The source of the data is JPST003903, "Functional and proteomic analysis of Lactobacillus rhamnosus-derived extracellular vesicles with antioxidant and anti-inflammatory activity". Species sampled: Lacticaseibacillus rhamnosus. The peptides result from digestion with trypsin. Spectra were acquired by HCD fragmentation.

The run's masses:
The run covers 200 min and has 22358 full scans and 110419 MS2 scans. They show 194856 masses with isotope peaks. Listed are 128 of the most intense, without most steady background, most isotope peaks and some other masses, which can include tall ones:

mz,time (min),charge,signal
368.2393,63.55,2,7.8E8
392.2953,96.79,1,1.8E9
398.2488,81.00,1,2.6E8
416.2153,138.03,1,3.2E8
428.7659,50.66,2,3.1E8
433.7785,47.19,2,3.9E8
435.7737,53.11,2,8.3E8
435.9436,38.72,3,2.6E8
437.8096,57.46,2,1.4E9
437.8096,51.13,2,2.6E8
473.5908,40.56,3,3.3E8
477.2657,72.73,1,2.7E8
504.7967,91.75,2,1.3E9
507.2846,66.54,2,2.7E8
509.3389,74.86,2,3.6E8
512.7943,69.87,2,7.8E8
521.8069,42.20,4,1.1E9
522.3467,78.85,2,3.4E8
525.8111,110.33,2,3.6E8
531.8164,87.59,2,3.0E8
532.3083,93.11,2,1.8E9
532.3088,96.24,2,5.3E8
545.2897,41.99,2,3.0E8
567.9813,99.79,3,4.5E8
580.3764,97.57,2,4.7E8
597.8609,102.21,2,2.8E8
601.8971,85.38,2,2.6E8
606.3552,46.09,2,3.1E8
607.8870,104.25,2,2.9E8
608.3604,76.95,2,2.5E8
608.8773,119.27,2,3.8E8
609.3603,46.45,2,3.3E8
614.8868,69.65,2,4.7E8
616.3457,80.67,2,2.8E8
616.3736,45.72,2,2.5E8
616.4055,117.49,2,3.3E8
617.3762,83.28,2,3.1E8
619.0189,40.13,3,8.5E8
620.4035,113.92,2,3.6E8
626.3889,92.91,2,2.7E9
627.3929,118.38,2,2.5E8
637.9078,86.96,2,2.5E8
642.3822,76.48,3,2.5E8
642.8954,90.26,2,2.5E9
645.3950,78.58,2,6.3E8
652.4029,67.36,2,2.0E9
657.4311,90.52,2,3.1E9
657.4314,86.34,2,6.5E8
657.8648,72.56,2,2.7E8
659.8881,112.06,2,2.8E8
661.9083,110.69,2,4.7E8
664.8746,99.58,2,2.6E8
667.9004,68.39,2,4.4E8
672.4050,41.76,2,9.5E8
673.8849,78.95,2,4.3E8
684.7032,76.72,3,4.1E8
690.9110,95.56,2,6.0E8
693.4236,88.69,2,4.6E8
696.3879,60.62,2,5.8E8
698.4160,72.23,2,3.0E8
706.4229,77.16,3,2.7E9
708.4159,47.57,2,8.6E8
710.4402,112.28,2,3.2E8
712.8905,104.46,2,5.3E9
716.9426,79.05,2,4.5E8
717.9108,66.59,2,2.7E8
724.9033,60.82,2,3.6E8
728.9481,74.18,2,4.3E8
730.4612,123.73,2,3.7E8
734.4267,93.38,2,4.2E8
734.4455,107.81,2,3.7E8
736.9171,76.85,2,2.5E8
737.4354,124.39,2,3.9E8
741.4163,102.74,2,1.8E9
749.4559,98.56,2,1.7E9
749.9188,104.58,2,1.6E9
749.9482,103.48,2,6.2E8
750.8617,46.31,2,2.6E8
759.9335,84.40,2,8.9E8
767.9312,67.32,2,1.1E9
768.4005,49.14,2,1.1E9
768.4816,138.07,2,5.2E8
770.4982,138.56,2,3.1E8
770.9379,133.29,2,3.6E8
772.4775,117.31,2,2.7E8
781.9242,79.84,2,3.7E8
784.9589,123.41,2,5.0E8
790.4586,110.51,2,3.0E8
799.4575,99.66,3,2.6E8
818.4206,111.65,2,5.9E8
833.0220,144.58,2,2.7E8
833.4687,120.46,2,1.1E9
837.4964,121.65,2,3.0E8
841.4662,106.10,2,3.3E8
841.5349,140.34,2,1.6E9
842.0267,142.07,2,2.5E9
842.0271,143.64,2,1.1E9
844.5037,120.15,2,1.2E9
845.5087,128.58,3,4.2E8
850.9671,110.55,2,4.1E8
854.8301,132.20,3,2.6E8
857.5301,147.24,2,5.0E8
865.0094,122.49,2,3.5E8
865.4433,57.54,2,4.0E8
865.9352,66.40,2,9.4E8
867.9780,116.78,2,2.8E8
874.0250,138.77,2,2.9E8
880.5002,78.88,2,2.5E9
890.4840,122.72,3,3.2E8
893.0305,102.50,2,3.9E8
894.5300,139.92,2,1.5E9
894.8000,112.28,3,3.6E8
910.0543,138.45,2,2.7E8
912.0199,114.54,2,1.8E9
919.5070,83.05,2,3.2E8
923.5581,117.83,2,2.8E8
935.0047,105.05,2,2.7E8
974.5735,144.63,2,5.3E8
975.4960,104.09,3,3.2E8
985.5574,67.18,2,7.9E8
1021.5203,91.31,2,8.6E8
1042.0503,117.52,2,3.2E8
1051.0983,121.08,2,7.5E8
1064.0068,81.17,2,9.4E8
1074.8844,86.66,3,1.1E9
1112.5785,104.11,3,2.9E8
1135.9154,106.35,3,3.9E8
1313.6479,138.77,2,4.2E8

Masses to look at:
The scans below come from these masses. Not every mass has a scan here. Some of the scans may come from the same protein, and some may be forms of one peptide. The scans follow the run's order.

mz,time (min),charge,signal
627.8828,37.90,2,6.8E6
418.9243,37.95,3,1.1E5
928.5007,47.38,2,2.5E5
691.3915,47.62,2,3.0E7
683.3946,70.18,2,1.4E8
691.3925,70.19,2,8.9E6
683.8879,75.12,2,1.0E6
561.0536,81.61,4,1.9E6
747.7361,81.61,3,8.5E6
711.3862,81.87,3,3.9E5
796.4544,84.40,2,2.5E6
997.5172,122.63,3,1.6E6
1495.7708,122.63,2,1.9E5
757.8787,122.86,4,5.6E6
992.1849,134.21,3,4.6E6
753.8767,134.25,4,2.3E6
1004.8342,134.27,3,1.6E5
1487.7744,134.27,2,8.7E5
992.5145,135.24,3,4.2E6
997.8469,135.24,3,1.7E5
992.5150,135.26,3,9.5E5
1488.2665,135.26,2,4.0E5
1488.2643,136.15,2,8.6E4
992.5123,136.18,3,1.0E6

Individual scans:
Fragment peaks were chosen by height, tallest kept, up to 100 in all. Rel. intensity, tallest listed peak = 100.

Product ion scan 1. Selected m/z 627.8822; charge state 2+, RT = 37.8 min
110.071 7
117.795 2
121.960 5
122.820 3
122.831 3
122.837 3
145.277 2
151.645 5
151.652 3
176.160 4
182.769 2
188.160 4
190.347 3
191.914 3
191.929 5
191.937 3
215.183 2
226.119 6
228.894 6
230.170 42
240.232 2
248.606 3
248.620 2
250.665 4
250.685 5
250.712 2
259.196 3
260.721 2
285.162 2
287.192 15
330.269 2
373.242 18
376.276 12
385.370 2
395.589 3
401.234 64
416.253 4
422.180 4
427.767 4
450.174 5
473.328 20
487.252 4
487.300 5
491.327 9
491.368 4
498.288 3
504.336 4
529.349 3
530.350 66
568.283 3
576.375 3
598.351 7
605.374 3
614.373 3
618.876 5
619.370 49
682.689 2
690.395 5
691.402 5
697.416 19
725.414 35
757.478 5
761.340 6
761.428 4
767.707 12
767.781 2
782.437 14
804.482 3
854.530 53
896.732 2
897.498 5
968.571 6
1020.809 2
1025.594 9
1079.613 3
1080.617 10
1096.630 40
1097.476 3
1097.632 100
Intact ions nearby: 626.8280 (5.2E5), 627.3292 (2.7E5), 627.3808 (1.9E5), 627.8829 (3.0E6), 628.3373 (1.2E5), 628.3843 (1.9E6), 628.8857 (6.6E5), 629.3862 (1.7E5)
Possible identities:
#1 [TMT6plex]-GNPQVGPK[TMT6plex]	0.98
Ions assigned:
226.119 internal-PQ
230.170 tag ion
259.196 a1
287.192 b1
373.242 a2
376.276 y1
401.234 b2
427.767 y6²⁺
473.328 y2
498.288 b3
530.350 y3
618.876 precursor-H2O²⁺
619.370 precursor-NH3²⁺
697.416 a5
725.414 b5
757.478 y5
782.437 b6
854.530 y6
968.571 y7

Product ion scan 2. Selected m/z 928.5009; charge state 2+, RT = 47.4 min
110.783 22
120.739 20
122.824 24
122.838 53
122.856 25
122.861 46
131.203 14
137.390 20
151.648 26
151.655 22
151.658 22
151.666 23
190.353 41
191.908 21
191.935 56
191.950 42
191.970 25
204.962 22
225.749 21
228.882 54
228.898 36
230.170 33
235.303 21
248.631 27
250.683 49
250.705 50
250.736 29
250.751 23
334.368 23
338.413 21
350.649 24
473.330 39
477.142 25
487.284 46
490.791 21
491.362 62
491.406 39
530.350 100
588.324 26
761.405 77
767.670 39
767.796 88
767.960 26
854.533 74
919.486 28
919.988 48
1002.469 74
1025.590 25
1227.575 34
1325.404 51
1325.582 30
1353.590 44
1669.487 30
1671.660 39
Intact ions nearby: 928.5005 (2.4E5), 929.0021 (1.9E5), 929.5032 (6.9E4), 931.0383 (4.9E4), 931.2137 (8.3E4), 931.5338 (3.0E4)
Relative to scan 1, this peptide measures about 601.24 Da heavier. The peaks in common include that scan's y2, y3 and y6. Moved by the same mass: that scan's b2 to 1002.469 (b8 here).
Possible identities:
#1 [TMT6plex]-ATADENGNPQVGPK[TMT6plex]	0.85
Ions assigned:
230.170 tag ion
473.330 y2
530.350 y3
588.324 b4
854.533 y6
919.486 precursor-H2O²⁺
919.988 precursor-NH3²⁺
1002.469 b8
1025.590 y8
1227.575 b10

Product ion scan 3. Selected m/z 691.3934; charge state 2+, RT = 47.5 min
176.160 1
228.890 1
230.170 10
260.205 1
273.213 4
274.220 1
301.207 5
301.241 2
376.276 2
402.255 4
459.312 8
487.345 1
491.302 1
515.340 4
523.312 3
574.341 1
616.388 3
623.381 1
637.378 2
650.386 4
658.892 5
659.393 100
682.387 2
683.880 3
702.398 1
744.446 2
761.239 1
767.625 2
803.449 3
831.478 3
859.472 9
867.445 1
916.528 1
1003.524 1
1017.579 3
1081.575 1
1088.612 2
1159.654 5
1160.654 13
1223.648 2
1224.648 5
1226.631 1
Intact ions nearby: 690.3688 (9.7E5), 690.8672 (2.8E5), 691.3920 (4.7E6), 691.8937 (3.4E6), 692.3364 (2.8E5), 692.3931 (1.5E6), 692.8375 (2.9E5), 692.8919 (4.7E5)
Possible identities:
#1 [TMT6plex]-ATLTQDM[Oxidation]K[TMT6plex]	0.99
Ions assigned:
230.170 tag ion
273.213 a1
301.207 b1
376.276 y1
402.255 b2
459.312 y2-CH4SO
487.345 a3
515.340 b3
523.312 y2
574.341 y3-CH4SO
616.388 b4
659.393 precursor-CH4SO²⁺
682.387 precursor-H2O²⁺
702.398 y4-CH4SO
744.446 b5
803.449 y5-CH4SO
831.478 a6
859.472 b6
867.445 y5
916.528 y6-CH4SO
1017.579 y7-CH4SO
1081.575 y7

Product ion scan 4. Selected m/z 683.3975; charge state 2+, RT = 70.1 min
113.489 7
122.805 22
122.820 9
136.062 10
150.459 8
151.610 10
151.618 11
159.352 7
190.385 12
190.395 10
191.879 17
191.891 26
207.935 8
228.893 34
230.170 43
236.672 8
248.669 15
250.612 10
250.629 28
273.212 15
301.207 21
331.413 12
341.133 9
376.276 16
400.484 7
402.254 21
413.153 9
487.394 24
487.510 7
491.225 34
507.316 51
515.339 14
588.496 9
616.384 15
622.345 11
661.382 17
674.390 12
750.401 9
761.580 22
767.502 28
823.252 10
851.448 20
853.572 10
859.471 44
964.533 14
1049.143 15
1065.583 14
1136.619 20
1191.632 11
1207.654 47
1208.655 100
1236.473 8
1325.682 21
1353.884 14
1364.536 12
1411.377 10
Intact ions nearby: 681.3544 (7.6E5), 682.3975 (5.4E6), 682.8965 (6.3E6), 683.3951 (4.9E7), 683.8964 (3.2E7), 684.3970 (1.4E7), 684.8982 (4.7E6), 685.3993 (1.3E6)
Against scan 3, this peptide measures about 15.99 Da lighter. The peaks in common include that scan's b1, b2, b3, b4, b6 and y1. Moved by the same mass: scan 3's y2 to 507.316, y5 to 851.448, y7 to 1065.583.
Possible identities:
#1 [TMT6plex]-ATLTQDMK[TMT6plex]	0.99
Ions assigned:
230.170 tag ion
273.212 a1
301.207 b1
376.276 y1
402.254 b2
507.316 y2
515.339 b3
616.384 b4
622.345 y3
674.390 precursor-H2O²⁺
750.401 y4
851.448 y5
859.471 b6
964.533 y6
1065.583 y7

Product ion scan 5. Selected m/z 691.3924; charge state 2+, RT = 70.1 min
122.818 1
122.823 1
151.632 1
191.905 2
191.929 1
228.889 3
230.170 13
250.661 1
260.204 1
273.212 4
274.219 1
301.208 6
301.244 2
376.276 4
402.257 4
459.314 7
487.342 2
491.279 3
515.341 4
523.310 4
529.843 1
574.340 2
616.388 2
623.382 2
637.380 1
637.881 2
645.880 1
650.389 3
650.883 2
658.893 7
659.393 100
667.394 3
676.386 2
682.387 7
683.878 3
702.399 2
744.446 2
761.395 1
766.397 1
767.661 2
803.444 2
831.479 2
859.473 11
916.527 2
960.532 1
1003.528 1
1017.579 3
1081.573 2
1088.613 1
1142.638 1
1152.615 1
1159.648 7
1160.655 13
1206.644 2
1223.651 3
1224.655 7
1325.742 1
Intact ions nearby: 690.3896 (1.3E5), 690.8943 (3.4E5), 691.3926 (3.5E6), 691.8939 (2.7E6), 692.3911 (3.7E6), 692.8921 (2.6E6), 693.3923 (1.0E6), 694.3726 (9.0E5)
Same precursor as scan 3, but 23 min later. Shared peaks include scan 3's b2, b3, b4, b5, b6, y1, y2 and y7.
Possible identities:
#1 [TMT6plex]-ATLTQDM[Oxidation]K[TMT6plex]	0.99
Ions assigned:
230.170 tag ion
273.212 a1
301.208 b1
376.276 y1
402.257 b2
459.314 y2-CH4SO
487.342 a3
515.341 b3
523.310 y2
574.340 y3-CH4SO
616.388 b4
659.393 precursor-CH4SO²⁺
682.387 precursor-H2O²⁺
702.399 y4-CH4SO
744.446 b5
766.397 y4
803.444 y5-CH4SO
831.479 a6
859.473 b6
916.527 y6-CH4SO
1017.579 y7-CH4SO
1081.573 y7

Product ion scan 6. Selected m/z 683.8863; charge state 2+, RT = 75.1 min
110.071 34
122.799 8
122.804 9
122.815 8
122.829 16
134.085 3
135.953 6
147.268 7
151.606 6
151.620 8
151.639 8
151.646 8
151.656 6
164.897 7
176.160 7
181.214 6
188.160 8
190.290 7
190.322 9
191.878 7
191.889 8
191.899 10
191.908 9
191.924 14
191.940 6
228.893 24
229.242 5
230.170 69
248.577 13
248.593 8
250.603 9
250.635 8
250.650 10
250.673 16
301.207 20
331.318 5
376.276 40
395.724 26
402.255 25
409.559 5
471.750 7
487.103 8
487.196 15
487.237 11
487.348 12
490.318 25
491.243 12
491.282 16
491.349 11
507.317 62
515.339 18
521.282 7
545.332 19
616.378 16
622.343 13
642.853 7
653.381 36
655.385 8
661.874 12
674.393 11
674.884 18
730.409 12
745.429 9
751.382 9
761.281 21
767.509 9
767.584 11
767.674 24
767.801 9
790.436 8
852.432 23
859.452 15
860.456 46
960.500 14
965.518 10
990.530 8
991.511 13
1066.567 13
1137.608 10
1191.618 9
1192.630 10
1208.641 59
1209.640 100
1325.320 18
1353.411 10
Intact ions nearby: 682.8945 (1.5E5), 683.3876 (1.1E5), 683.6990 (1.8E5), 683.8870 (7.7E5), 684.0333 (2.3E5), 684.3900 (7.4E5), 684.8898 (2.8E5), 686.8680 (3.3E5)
Relative to scan 4, this peptide measures about 0.98 Da heavier. Recurring here: scan 4's b1, b2, b3, y1, y2 and y3. Moved by the same mass: that scan's b6 to 860.456, y4 to 751.382, y5 to 852.432, y6 to 965.518, y7 to 1066.567.
Possible identities:
#1 [TMT6plex]-ATLTQ[Deamidated]DMK[TMT6plex]	0.99
Ions assigned:
230.170 tag ion
301.207 b1
376.276 y1
402.255 b2
487.348 a3
507.317 y2
515.339 b3
622.343 y3
674.884 precursor-H2O²⁺
745.429 b5
751.382 y4
852.432 y5
860.456 b6
965.518 y6
1066.567 y7

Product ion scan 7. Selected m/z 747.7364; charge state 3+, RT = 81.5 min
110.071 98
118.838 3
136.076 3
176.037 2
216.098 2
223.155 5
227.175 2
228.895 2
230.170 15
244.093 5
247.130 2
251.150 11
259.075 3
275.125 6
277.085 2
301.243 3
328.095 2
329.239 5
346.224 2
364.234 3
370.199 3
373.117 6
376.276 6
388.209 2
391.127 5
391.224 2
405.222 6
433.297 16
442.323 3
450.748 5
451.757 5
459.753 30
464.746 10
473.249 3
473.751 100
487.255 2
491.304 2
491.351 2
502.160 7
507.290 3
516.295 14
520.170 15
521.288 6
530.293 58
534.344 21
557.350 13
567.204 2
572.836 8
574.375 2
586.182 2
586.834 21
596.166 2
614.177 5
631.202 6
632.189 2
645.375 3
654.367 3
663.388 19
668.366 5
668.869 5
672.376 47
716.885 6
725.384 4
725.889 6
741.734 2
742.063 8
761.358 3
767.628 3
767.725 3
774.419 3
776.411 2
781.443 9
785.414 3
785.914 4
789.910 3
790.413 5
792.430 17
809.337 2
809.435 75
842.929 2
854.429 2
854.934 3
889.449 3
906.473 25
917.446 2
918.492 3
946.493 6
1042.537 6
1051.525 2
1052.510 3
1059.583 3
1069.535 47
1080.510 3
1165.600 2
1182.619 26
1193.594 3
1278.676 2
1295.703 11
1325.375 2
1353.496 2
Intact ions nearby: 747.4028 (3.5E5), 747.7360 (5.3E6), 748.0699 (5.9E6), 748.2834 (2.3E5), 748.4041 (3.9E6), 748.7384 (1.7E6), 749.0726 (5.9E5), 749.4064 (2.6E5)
Possible identities:
#1 [TMT6plex]-VLDDHHLIYNEETGK[TMT6plex]	0.99
Ions assigned:
110.071 Imm-H
136.076 Imm-Y
216.098 internal-NE-CO
223.155 internal-HL-CO
227.175 internal-LI
230.170 tag ion
244.093 internal-NE
247.130 internal-HH-CO
251.150 internal-HL
275.125 internal-HH
301.243 a1
329.239 b1
364.234 internal-HLI
376.276 y1
388.209 y5-NH3²⁺
405.222 b5²⁺
433.297 y2
442.323 b2
464.746 b6-H2O²⁺
473.751 b6²⁺
521.288 b7-H2O²⁺
530.293 b7²⁺
534.344 y3
557.350 b3
586.834 b8²⁺
645.375 y4-H2O
654.367 b4-H2O
663.388 y4
668.366 b9²⁺
668.869 b9²⁺+i
672.376 b4
716.885 y10²⁺
725.384 b10²⁺
725.889 b10²⁺+i
741.734 precursor-H2O³⁺
742.063 precursor-NH3³⁺
774.419 y5-H2O
776.411 y11-H2O²⁺
781.443 a5
785.414 y11²⁺
785.914 y11²⁺+i
789.910 b11²⁺
790.413 b11²⁺+i
792.430 y5
809.435 b5
842.929 y12²⁺
854.429 b12²⁺
854.934 b12²⁺+i
889.449 y6-NH3
906.473 y6
946.493 b6
1051.525 y7-H2O
1052.510 y7-NH3
1059.583 b7
1069.535 y7
1165.600 y8-NH3
1182.619 y8
1278.676 y9-NH3
1295.703 y9

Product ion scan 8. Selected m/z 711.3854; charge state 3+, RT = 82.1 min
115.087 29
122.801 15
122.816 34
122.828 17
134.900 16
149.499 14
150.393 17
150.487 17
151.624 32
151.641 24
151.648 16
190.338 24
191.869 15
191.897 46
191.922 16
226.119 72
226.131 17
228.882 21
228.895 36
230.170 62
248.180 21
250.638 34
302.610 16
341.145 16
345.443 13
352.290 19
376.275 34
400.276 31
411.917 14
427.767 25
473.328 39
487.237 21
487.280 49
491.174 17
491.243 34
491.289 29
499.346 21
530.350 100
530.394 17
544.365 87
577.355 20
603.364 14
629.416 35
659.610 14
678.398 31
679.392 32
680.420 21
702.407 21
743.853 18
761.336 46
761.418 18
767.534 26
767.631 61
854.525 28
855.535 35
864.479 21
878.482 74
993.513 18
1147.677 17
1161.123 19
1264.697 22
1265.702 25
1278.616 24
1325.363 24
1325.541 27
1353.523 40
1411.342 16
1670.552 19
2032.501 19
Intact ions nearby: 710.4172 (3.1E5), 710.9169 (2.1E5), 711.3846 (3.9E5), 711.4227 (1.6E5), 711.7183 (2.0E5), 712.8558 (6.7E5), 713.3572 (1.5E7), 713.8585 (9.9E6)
Against scan 2, the neutral mass is about 276.15 Da heavier. Recurring here: scan 2's y2, y3 and y6. Moved by the same mass: that scan's b8 to 1278.616 (b10 here).
Possible identities:
#1 [TMT6plex]-YLATADENGNPQVGPK[TMT6plex]	0.99
Ions assigned:
230.170 tag ion
376.275 y1
427.767 y6²⁺
473.328 y2
530.350 y3
577.355 b3
629.416 y4
678.398 b4
854.525 y6
993.513 b7
1278.616 b10

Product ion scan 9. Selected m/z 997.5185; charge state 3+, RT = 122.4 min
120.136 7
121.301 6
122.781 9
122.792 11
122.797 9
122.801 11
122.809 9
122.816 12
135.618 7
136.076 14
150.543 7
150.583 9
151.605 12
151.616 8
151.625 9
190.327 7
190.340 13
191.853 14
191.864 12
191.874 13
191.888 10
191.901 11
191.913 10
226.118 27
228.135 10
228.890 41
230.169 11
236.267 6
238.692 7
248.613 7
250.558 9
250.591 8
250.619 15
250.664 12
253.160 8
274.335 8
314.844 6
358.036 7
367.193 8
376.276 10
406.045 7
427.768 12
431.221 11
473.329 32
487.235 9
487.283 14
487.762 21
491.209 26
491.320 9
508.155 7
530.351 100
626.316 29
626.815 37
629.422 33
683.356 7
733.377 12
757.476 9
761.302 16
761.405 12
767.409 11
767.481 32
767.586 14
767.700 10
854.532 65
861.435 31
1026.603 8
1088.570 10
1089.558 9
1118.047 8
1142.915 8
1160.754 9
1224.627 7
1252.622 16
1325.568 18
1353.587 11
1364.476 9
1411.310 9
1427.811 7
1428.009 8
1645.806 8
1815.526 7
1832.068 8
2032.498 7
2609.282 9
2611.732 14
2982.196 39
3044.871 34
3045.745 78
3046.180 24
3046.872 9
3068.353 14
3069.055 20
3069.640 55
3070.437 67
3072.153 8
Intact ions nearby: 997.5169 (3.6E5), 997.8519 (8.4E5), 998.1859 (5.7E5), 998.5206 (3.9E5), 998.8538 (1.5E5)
Compared with scan 8, the neutral mass is about 858.40 Da heavier. The peaks in common include scan 8's y1, y2, y3, y4, y6 and y6²⁺.
Possible identities:
#1 [TMT6plex]-DM[Oxidation]IGAQLNYLATADENGNPQVGPK[TMT6plex]	0.90
Ions assigned:
136.076 Imm-Y
230.169 tag ion
376.276 y1
427.768 y6²⁺
473.329 y2
530.351 y3
629.422 y4
683.356 y11-H2O²⁺
733.377 b5
757.476 y5
854.532 y6
861.435 b6
1088.570 b8

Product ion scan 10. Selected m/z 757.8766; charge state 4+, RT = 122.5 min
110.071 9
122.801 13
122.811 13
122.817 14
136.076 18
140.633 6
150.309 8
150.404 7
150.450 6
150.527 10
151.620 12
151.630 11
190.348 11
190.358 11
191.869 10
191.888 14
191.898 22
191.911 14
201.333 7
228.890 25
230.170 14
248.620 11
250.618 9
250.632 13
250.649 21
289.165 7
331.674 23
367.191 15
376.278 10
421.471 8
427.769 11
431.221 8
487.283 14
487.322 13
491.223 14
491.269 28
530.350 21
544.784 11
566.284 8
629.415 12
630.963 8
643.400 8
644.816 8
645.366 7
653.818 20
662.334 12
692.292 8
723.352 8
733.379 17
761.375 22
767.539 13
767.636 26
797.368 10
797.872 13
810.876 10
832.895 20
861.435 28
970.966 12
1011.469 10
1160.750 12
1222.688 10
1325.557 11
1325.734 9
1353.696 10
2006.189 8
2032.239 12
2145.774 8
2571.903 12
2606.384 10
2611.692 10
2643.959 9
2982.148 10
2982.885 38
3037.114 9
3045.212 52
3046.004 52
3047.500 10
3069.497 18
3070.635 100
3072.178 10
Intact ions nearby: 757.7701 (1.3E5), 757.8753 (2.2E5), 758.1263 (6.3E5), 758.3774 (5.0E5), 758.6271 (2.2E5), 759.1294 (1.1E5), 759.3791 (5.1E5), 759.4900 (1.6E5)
Possible identities:
#1 [TMT6plex]-DM[Oxidation]IGAQLNYLATADENGNPQVGPK[TMT6plex], carrying a calcium ion in place of two protons (+37.947 Da) at an undetermined site	0.40
Ions assigned:
136.076 Imm-Y
230.170 tag ion
376.278 y1
427.769 y6²⁺
530.350 y3
629.415 y4
644.816 y10-H2O²⁺
653.818 y10²⁺
662.334 b4
733.379 b5
797.368 y13²⁺
797.872 y13²⁺+i
832.895 y14²⁺
861.435 b6
970.966 y16²⁺

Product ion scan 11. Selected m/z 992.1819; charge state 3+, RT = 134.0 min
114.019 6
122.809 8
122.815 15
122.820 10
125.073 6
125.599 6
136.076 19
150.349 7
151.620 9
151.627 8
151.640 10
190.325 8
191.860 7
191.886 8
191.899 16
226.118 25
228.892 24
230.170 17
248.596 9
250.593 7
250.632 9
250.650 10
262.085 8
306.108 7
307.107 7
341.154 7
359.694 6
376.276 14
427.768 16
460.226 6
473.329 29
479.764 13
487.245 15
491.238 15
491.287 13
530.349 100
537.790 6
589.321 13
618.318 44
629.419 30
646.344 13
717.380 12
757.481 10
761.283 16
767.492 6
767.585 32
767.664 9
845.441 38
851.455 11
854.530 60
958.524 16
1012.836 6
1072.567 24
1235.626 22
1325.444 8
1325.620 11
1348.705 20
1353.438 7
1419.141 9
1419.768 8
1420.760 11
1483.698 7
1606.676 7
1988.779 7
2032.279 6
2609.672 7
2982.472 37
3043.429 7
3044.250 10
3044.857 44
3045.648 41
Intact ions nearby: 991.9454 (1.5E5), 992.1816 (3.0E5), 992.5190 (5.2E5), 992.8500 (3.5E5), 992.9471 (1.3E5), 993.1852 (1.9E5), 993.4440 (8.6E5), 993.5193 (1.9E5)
Relative to scan 9, the neutral mass is about 16.01 Da lighter. The peaks in common include scan 9's y1, y2, y3, y4, y5, y6 and y6²⁺. Shifted by that mass: scan 9's b5 to 717.380, b6 to 845.441, b8 to 1072.567.
Possible identities:
#1 [TMT6plex]-DMIGAQLNYLATADENGNPQVGPK[TMT6plex]	0.99
Ions assigned:
136.076 Imm-Y
230.170 tag ion
376.276 y1
427.768 y6²⁺
473.329 y2
530.349 y3
589.321 b3
629.419 y4
646.344 b4
717.380 b5
757.481 y5
845.441 b6
854.530 y6
958.524 b7
1072.567 b8
1235.626 b9
1348.705 b10
1419.768 b11
1420.760 b11+i

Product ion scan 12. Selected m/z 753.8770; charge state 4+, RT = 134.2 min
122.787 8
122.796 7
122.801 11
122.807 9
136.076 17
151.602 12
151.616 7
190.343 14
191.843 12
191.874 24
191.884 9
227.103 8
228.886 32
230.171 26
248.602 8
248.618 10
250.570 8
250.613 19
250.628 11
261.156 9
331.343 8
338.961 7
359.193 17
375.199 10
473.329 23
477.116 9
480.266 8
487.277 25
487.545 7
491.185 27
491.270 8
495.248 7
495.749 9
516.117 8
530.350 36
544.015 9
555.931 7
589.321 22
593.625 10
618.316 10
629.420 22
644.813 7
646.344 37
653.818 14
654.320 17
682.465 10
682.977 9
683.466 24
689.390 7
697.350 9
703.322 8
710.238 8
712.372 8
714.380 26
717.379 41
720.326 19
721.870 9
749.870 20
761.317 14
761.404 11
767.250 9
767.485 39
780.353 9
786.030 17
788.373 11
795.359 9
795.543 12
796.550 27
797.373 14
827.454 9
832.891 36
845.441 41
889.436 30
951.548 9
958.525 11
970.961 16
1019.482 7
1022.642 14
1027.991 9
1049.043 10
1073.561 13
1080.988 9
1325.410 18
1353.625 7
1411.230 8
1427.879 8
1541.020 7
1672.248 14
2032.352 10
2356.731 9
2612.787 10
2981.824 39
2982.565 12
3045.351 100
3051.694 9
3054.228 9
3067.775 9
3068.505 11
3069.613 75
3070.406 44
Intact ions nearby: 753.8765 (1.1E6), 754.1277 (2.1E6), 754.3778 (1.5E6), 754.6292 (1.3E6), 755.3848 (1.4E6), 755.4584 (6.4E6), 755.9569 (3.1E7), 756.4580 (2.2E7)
Compared with scan 11, this peptide measures about 37.96 Da heavier. Recurring here: scan 11's b3, b4, b5, b6, b7, y2, y3 and y4.
Possible identities:
#1 [TMT6plex]-DMIGAQLNYLATADENGNPQVGPK[TMT6plex] with a calcium ion in place of two protons (+37.947 Da) (unlocalised)	0.90
Ions assigned:
136.076 Imm-Y
230.171 tag ion
473.329 y2
530.350 y3
589.321 b3
629.420 y4
644.813 y10-H2O²⁺
646.344 b4
653.818 y10²⁺
654.320 y10²⁺+i
689.390 a5
717.379 b5
788.373 y13-H2O²⁺
797.373 y13²⁺
832.891 y14²⁺
845.441 b6
889.436 y15²⁺
951.548 y7-NH3
958.525 b7
970.961 y16²⁺
1019.482 y17-NH3²⁺
1027.991 y17²⁺

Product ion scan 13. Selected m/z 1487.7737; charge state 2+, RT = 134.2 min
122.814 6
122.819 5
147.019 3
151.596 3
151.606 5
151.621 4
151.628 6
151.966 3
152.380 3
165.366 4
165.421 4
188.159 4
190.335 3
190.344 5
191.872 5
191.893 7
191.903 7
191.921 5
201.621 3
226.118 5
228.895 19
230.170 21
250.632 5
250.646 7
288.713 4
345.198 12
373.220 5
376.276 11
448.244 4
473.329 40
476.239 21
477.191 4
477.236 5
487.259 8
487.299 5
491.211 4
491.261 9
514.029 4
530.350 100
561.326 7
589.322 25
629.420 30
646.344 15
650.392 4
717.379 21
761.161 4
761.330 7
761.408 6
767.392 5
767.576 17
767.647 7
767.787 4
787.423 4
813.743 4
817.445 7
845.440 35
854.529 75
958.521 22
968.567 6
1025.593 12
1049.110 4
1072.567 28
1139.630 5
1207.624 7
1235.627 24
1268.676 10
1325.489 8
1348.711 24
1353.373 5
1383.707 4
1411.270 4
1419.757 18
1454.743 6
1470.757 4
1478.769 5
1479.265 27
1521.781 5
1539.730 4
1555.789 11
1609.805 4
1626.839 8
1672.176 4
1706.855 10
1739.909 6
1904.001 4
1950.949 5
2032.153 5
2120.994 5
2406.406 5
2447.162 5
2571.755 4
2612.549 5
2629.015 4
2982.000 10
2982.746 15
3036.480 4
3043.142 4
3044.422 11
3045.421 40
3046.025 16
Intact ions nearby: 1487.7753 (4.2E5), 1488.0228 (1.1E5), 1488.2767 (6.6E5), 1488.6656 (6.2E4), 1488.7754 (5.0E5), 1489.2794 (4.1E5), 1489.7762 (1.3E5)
Same neutral mass as scan 11, in a different charge state and at about the same time. Recurring here: that scan's b9, b10, b11, y1, y2, y3, y4 and y6.
Possible identities:
#1 [TMT6plex]-DMIGAQLNYLATADENGNPQVGPK[TMT6plex]	0.99
Ions assigned:
226.118 internal-PQ
230.170 tag ion
345.198 b1
376.276 y1
448.244 a2
473.329 y2
476.239 b2
530.350 y3
561.326 a3
589.322 b3
629.420 y4
646.344 b4
717.379 b5
817.445 a6
845.440 b6
854.529 y6
958.521 b7
968.567 y7
1025.593 y8
1072.567 b8
1139.630 y9
1235.627 b9
1268.676 y10
1348.711 b10
1383.707 y11
1419.757 b11
1454.743 y12
1478.769 precursor-H2O²⁺
1479.265 precursor-NH3²⁺
1555.789 y13
1609.805 y14-NH3
1626.839 y14
1706.855 b14
1739.909 y15
2120.994 b18

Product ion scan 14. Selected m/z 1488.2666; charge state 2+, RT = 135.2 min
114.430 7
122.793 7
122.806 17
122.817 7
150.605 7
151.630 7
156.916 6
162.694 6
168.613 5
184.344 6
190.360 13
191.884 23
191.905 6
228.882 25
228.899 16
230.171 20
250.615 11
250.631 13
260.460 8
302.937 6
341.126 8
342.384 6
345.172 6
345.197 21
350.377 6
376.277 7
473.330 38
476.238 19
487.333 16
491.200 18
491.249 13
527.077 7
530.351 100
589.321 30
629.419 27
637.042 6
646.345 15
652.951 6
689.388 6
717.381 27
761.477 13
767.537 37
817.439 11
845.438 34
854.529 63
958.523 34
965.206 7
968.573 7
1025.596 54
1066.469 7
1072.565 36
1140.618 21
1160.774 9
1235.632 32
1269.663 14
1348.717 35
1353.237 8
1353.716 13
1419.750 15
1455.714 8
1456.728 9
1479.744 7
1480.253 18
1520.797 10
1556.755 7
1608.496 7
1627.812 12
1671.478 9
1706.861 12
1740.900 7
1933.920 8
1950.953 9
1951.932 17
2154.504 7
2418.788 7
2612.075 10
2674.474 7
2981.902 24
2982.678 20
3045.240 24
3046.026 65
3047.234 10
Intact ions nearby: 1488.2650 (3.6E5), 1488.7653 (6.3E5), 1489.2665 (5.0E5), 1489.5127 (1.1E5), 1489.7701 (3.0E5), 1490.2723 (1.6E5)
Relative to scan 13, this peptide measures about 0.99 Da heavier. Shared peaks include that scan's b14, y1, y2, y3, y4, y6, y7 and y8. Moved by the same mass: that scan's y9 to 1140.618, y10 to 1269.663, y14 to 1627.812, y15 to 1740.900.
Possible identities:
#1 [TMT6plex]-DMIGAQLNYLATADEN[Deamidated]GNPQVGPK[TMT6plex]	0.99
Ions assigned:
230.171 tag ion
345.197 b1
376.277 y1
473.330 y2
476.238 b2
530.351 y3
589.321 b3
629.419 y4
646.345 b4
689.388 a5
717.381 b5
817.439 a6
845.438 b6
854.529 y6
958.523 b7
968.573 y7
1025.596 y8
1072.565 b8
1140.618 y9
1235.632 b9
1269.663 y10
1348.717 b10
1419.750 b11
1479.744 precursor-NH3²⁺
1480.253 precursor-NH3²⁺+i
1520.797 b12
1627.812 y14
1706.861 b14
1740.900 y15
1933.920 b16-NH3

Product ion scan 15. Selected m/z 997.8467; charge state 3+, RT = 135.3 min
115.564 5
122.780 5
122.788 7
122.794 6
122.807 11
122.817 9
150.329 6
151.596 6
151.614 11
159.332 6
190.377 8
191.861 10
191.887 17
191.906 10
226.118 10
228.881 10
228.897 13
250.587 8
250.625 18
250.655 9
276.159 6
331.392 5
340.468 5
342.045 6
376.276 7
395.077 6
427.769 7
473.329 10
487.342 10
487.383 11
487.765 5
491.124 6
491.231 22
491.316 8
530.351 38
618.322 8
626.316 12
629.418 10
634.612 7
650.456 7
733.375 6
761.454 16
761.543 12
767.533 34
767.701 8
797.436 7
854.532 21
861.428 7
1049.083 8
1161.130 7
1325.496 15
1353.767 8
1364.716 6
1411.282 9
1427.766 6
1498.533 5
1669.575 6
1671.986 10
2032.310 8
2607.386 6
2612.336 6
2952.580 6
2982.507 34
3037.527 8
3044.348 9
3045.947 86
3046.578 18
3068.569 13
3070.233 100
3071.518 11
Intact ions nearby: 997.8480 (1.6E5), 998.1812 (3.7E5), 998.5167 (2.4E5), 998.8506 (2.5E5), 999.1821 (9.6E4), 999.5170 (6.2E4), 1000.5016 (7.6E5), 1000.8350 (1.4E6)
Against scan 9, the neutral mass is about 0.98 Da heavier. The peaks in common include scan 9's b5, b6, y1, y2, y3, y4, y6 and y6²⁺.
Possible identities:
#1 [TMT6plex]-DM[Oxidation]IGAQLNYLATADEN[Deamidated]GNPQVGPK[TMT6plex]	0.65
#2 [TMT6plex]-DM[Oxidation]IGAQLNYLATADENGNPQVGPK[TMT6plex] via the M+1 peak	0.15
#3 [TMT6plex]-DM[Oxidation]IGAQLNYLATADENGN[Deamidated]PQVGPK[TMT6plex]	0.10
The extra dalton could be deamidation or an isotope peak.
Ions assigned (top candidate):
376.276 y1
427.769 y6²⁺
473.329 y2
530.351 y3
629.418 y4
733.375 b5
797.436 b6-CH4SO
854.532 y6
861.428 b6
1364.716 b10

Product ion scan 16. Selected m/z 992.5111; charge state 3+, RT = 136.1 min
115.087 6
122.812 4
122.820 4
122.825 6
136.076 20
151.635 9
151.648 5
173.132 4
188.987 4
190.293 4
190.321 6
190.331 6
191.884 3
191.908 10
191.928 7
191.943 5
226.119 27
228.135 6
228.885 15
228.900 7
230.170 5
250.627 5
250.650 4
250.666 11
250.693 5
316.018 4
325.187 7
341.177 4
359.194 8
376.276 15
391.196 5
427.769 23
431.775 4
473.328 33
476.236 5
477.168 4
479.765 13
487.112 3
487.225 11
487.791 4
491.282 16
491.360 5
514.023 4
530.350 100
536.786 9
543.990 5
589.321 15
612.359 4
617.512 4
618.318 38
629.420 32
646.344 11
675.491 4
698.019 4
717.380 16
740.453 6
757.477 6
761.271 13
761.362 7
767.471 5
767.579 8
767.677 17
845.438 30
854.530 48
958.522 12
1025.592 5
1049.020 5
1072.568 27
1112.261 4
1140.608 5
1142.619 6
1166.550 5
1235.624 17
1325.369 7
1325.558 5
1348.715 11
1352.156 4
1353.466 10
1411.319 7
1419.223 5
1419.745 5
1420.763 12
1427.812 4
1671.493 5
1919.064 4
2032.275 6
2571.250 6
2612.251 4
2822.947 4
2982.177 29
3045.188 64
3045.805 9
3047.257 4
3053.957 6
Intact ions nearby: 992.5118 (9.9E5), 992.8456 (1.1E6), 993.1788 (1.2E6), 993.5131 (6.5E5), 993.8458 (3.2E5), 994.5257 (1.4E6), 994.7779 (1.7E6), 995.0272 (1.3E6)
Same neutral mass as scan 14, at another charge. Recurring here: scan 14's b11, y1, y2, y3, y4, y6, y8 and y9.
Possible identities:
#1 [TMT6plex]-DMIGAQLNYLATADEN[Deamidated]GNPQVGPK[TMT6plex]	0.90
Ions assigned:
136.076 Imm-Y
226.119 internal-PQ
228.135 internal-LN
230.170 tag ion
325.187 internal-PQV
376.276 y1
391.196 internal-LNY
427.769 y6²⁺
473.328 y2
476.236 b2
530.350 y3
589.321 b3
629.420 y4
646.344 b4
717.380 b5
740.453 y5-NH3
757.477 y5
845.438 b6
854.530 y6
958.522 b7
1025.592 y8
1072.568 b8
1140.608 y9
1235.624 b9
1348.715 b10
1419.745 b11

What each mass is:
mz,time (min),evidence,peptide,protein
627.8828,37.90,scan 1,[TMT6plex]-GNPQVGPK[TMT6plex],Pyridoxamine 5'-phosphate oxidase family protein (A0A2A5L5E7)
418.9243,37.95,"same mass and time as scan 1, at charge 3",[TMT6plex]-GNPQVGPK[TMT6plex],Pyridoxamine 5'-phosphate oxidase family protein (A0A2A5L5E7)
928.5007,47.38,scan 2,[TMT6plex]-ATADENGNPQVGPK[TMT6plex],Pyridoxamine 5'-phosphate oxidase family protein (A0A2A5L5E7)
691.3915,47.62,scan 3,[TMT6plex]-ATLTQDM[Oxidation]K[TMT6plex],Pyridoxamine 5'-phosphate oxidase family protein (A0A2A5L5E7)
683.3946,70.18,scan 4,[TMT6plex]-ATLTQDMK[TMT6plex],Pyridoxamine 5'-phosphate oxidase family protein (A0A2A5L5E7)
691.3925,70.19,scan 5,[TMT6plex]-ATLTQDM[Oxidation]K[TMT6plex],Pyridoxamine 5'-phosphate oxidase family protein (A0A2A5L5E7)
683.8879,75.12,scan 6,[TMT6plex]-ATLTQ[Deamidated]DMK[TMT6plex],Pyridoxamine 5'-phosphate oxidase family protein (A0A2A5L5E7)
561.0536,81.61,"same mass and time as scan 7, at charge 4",[TMT6plex]-VLDDHHLIYNEETGK[TMT6plex],Pyridoxamine 5'-phosphate oxidase family protein (A0A2A5L5E7)
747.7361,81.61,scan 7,[TMT6plex]-VLDDHHLIYNEETGK[TMT6plex],Pyridoxamine 5'-phosphate oxidase family protein (A0A2A5L5E7)
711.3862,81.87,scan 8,[TMT6plex]-YLATADENGNPQVGPK[TMT6plex],Pyridoxamine 5'-phosphate oxidase family protein (A0A2A5L5E7)
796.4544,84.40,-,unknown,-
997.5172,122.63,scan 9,[TMT6plex]-DM[Oxidation]IGAQLNYLATADENGNPQVGPK[TMT6plex],Pyridoxamine 5'-phosphate oxidase family protein (A0A2A5L5E7)
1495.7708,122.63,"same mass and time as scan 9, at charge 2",[TMT6plex]-DM[Oxidation]IGAQLNYLATADENGNPQVGPK[TMT6plex],Pyridoxamine 5'-phosphate oxidase family protein (A0A2A5L5E7)
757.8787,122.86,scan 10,[TMT6plex]-DM[Oxidation]IGAQLNYLATADENGNPQVGPK[TMT6plex] with a calcium ion in place of two protons (+37.947 Da); the site is not settled (only a guess),"Pyridoxamine 5'-phosphate oxidase family protein (A0A2A5L5E7), if the peptide is right"
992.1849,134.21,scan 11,[TMT6plex]-DMIGAQLNYLATADENGNPQVGPK[TMT6plex],Pyridoxamine 5'-phosphate oxidase family protein (A0A2A5L5E7)
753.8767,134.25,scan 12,[TMT6plex]-DMIGAQLNYLATADENGNPQVGPK[TMT6plex] + a calcium ion in place of two protons (+37.947 Da) (site open),Pyridoxamine 5'-phosphate oxidase family protein (A0A2A5L5E7)
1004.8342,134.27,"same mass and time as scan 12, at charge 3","[TMT6plex]-DMIGAQLNYLATADENGNPQVGPK[TMT6plex] and a calcium ion in place of two protons (+37.947 Da), position not fixed by the fragments",Pyridoxamine 5'-phosphate oxidase family protein (A0A2A5L5E7)
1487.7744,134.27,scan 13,[TMT6plex]-DMIGAQLNYLATADENGNPQVGPK[TMT6plex],Pyridoxamine 5'-phosphate oxidase family protein (A0A2A5L5E7)
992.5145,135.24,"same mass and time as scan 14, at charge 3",[TMT6plex]-DMIGAQLNYLATADEN[Deamidated]GNPQVGPK[TMT6plex],Pyridoxamine 5'-phosphate oxidase family protein (A0A2A5L5E7)
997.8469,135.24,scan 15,[TMT6plex]-DM[Oxidation]IGAQLNYLATADEN[Deamidated]GNPQVGPK[TMT6plex] (uncertain),Pyridoxamine 5'-phosphate oxidase family protein (A0A2A5L5E7)
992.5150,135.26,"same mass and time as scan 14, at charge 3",[TMT6plex]-DMIGAQLNYLATADEN[Deamidated]GNPQVGPK[TMT6plex],Pyridoxamine 5'-phosphate oxidase family protein (A0A2A5L5E7)
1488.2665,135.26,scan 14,[TMT6plex]-DMIGAQLNYLATADEN[Deamidated]GNPQVGPK[TMT6plex],Pyridoxamine 5'-phosphate oxidase family protein (A0A2A5L5E7)
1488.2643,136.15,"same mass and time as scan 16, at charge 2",[TMT6plex]-DMIGAQLNYLATADEN[Deamidated]GNPQVGPK[TMT6plex],Pyridoxamine 5'-phosphate oxidase family protein (A0A2A5L5E7)
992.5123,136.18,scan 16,[TMT6plex]-DMIGAQLNYLATADEN[Deamidated]GNPQVGPK[TMT6plex],Pyridoxamine 5'-phosphate oxidase family protein (A0A2A5L5E7)

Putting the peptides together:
- Scans 1, 2, 3, 4, 5, 6, 7, 8, 9, 11, 12, 13, 14, 15 and 16: 6 peptides of Pyridoxamine 5'-phosphate oxidase family protein (BWR10_01100, A0A2A5L5E7). These scans cover residues 2-33 and 38-52 of its 133 residues. Scan 10 may belong here too.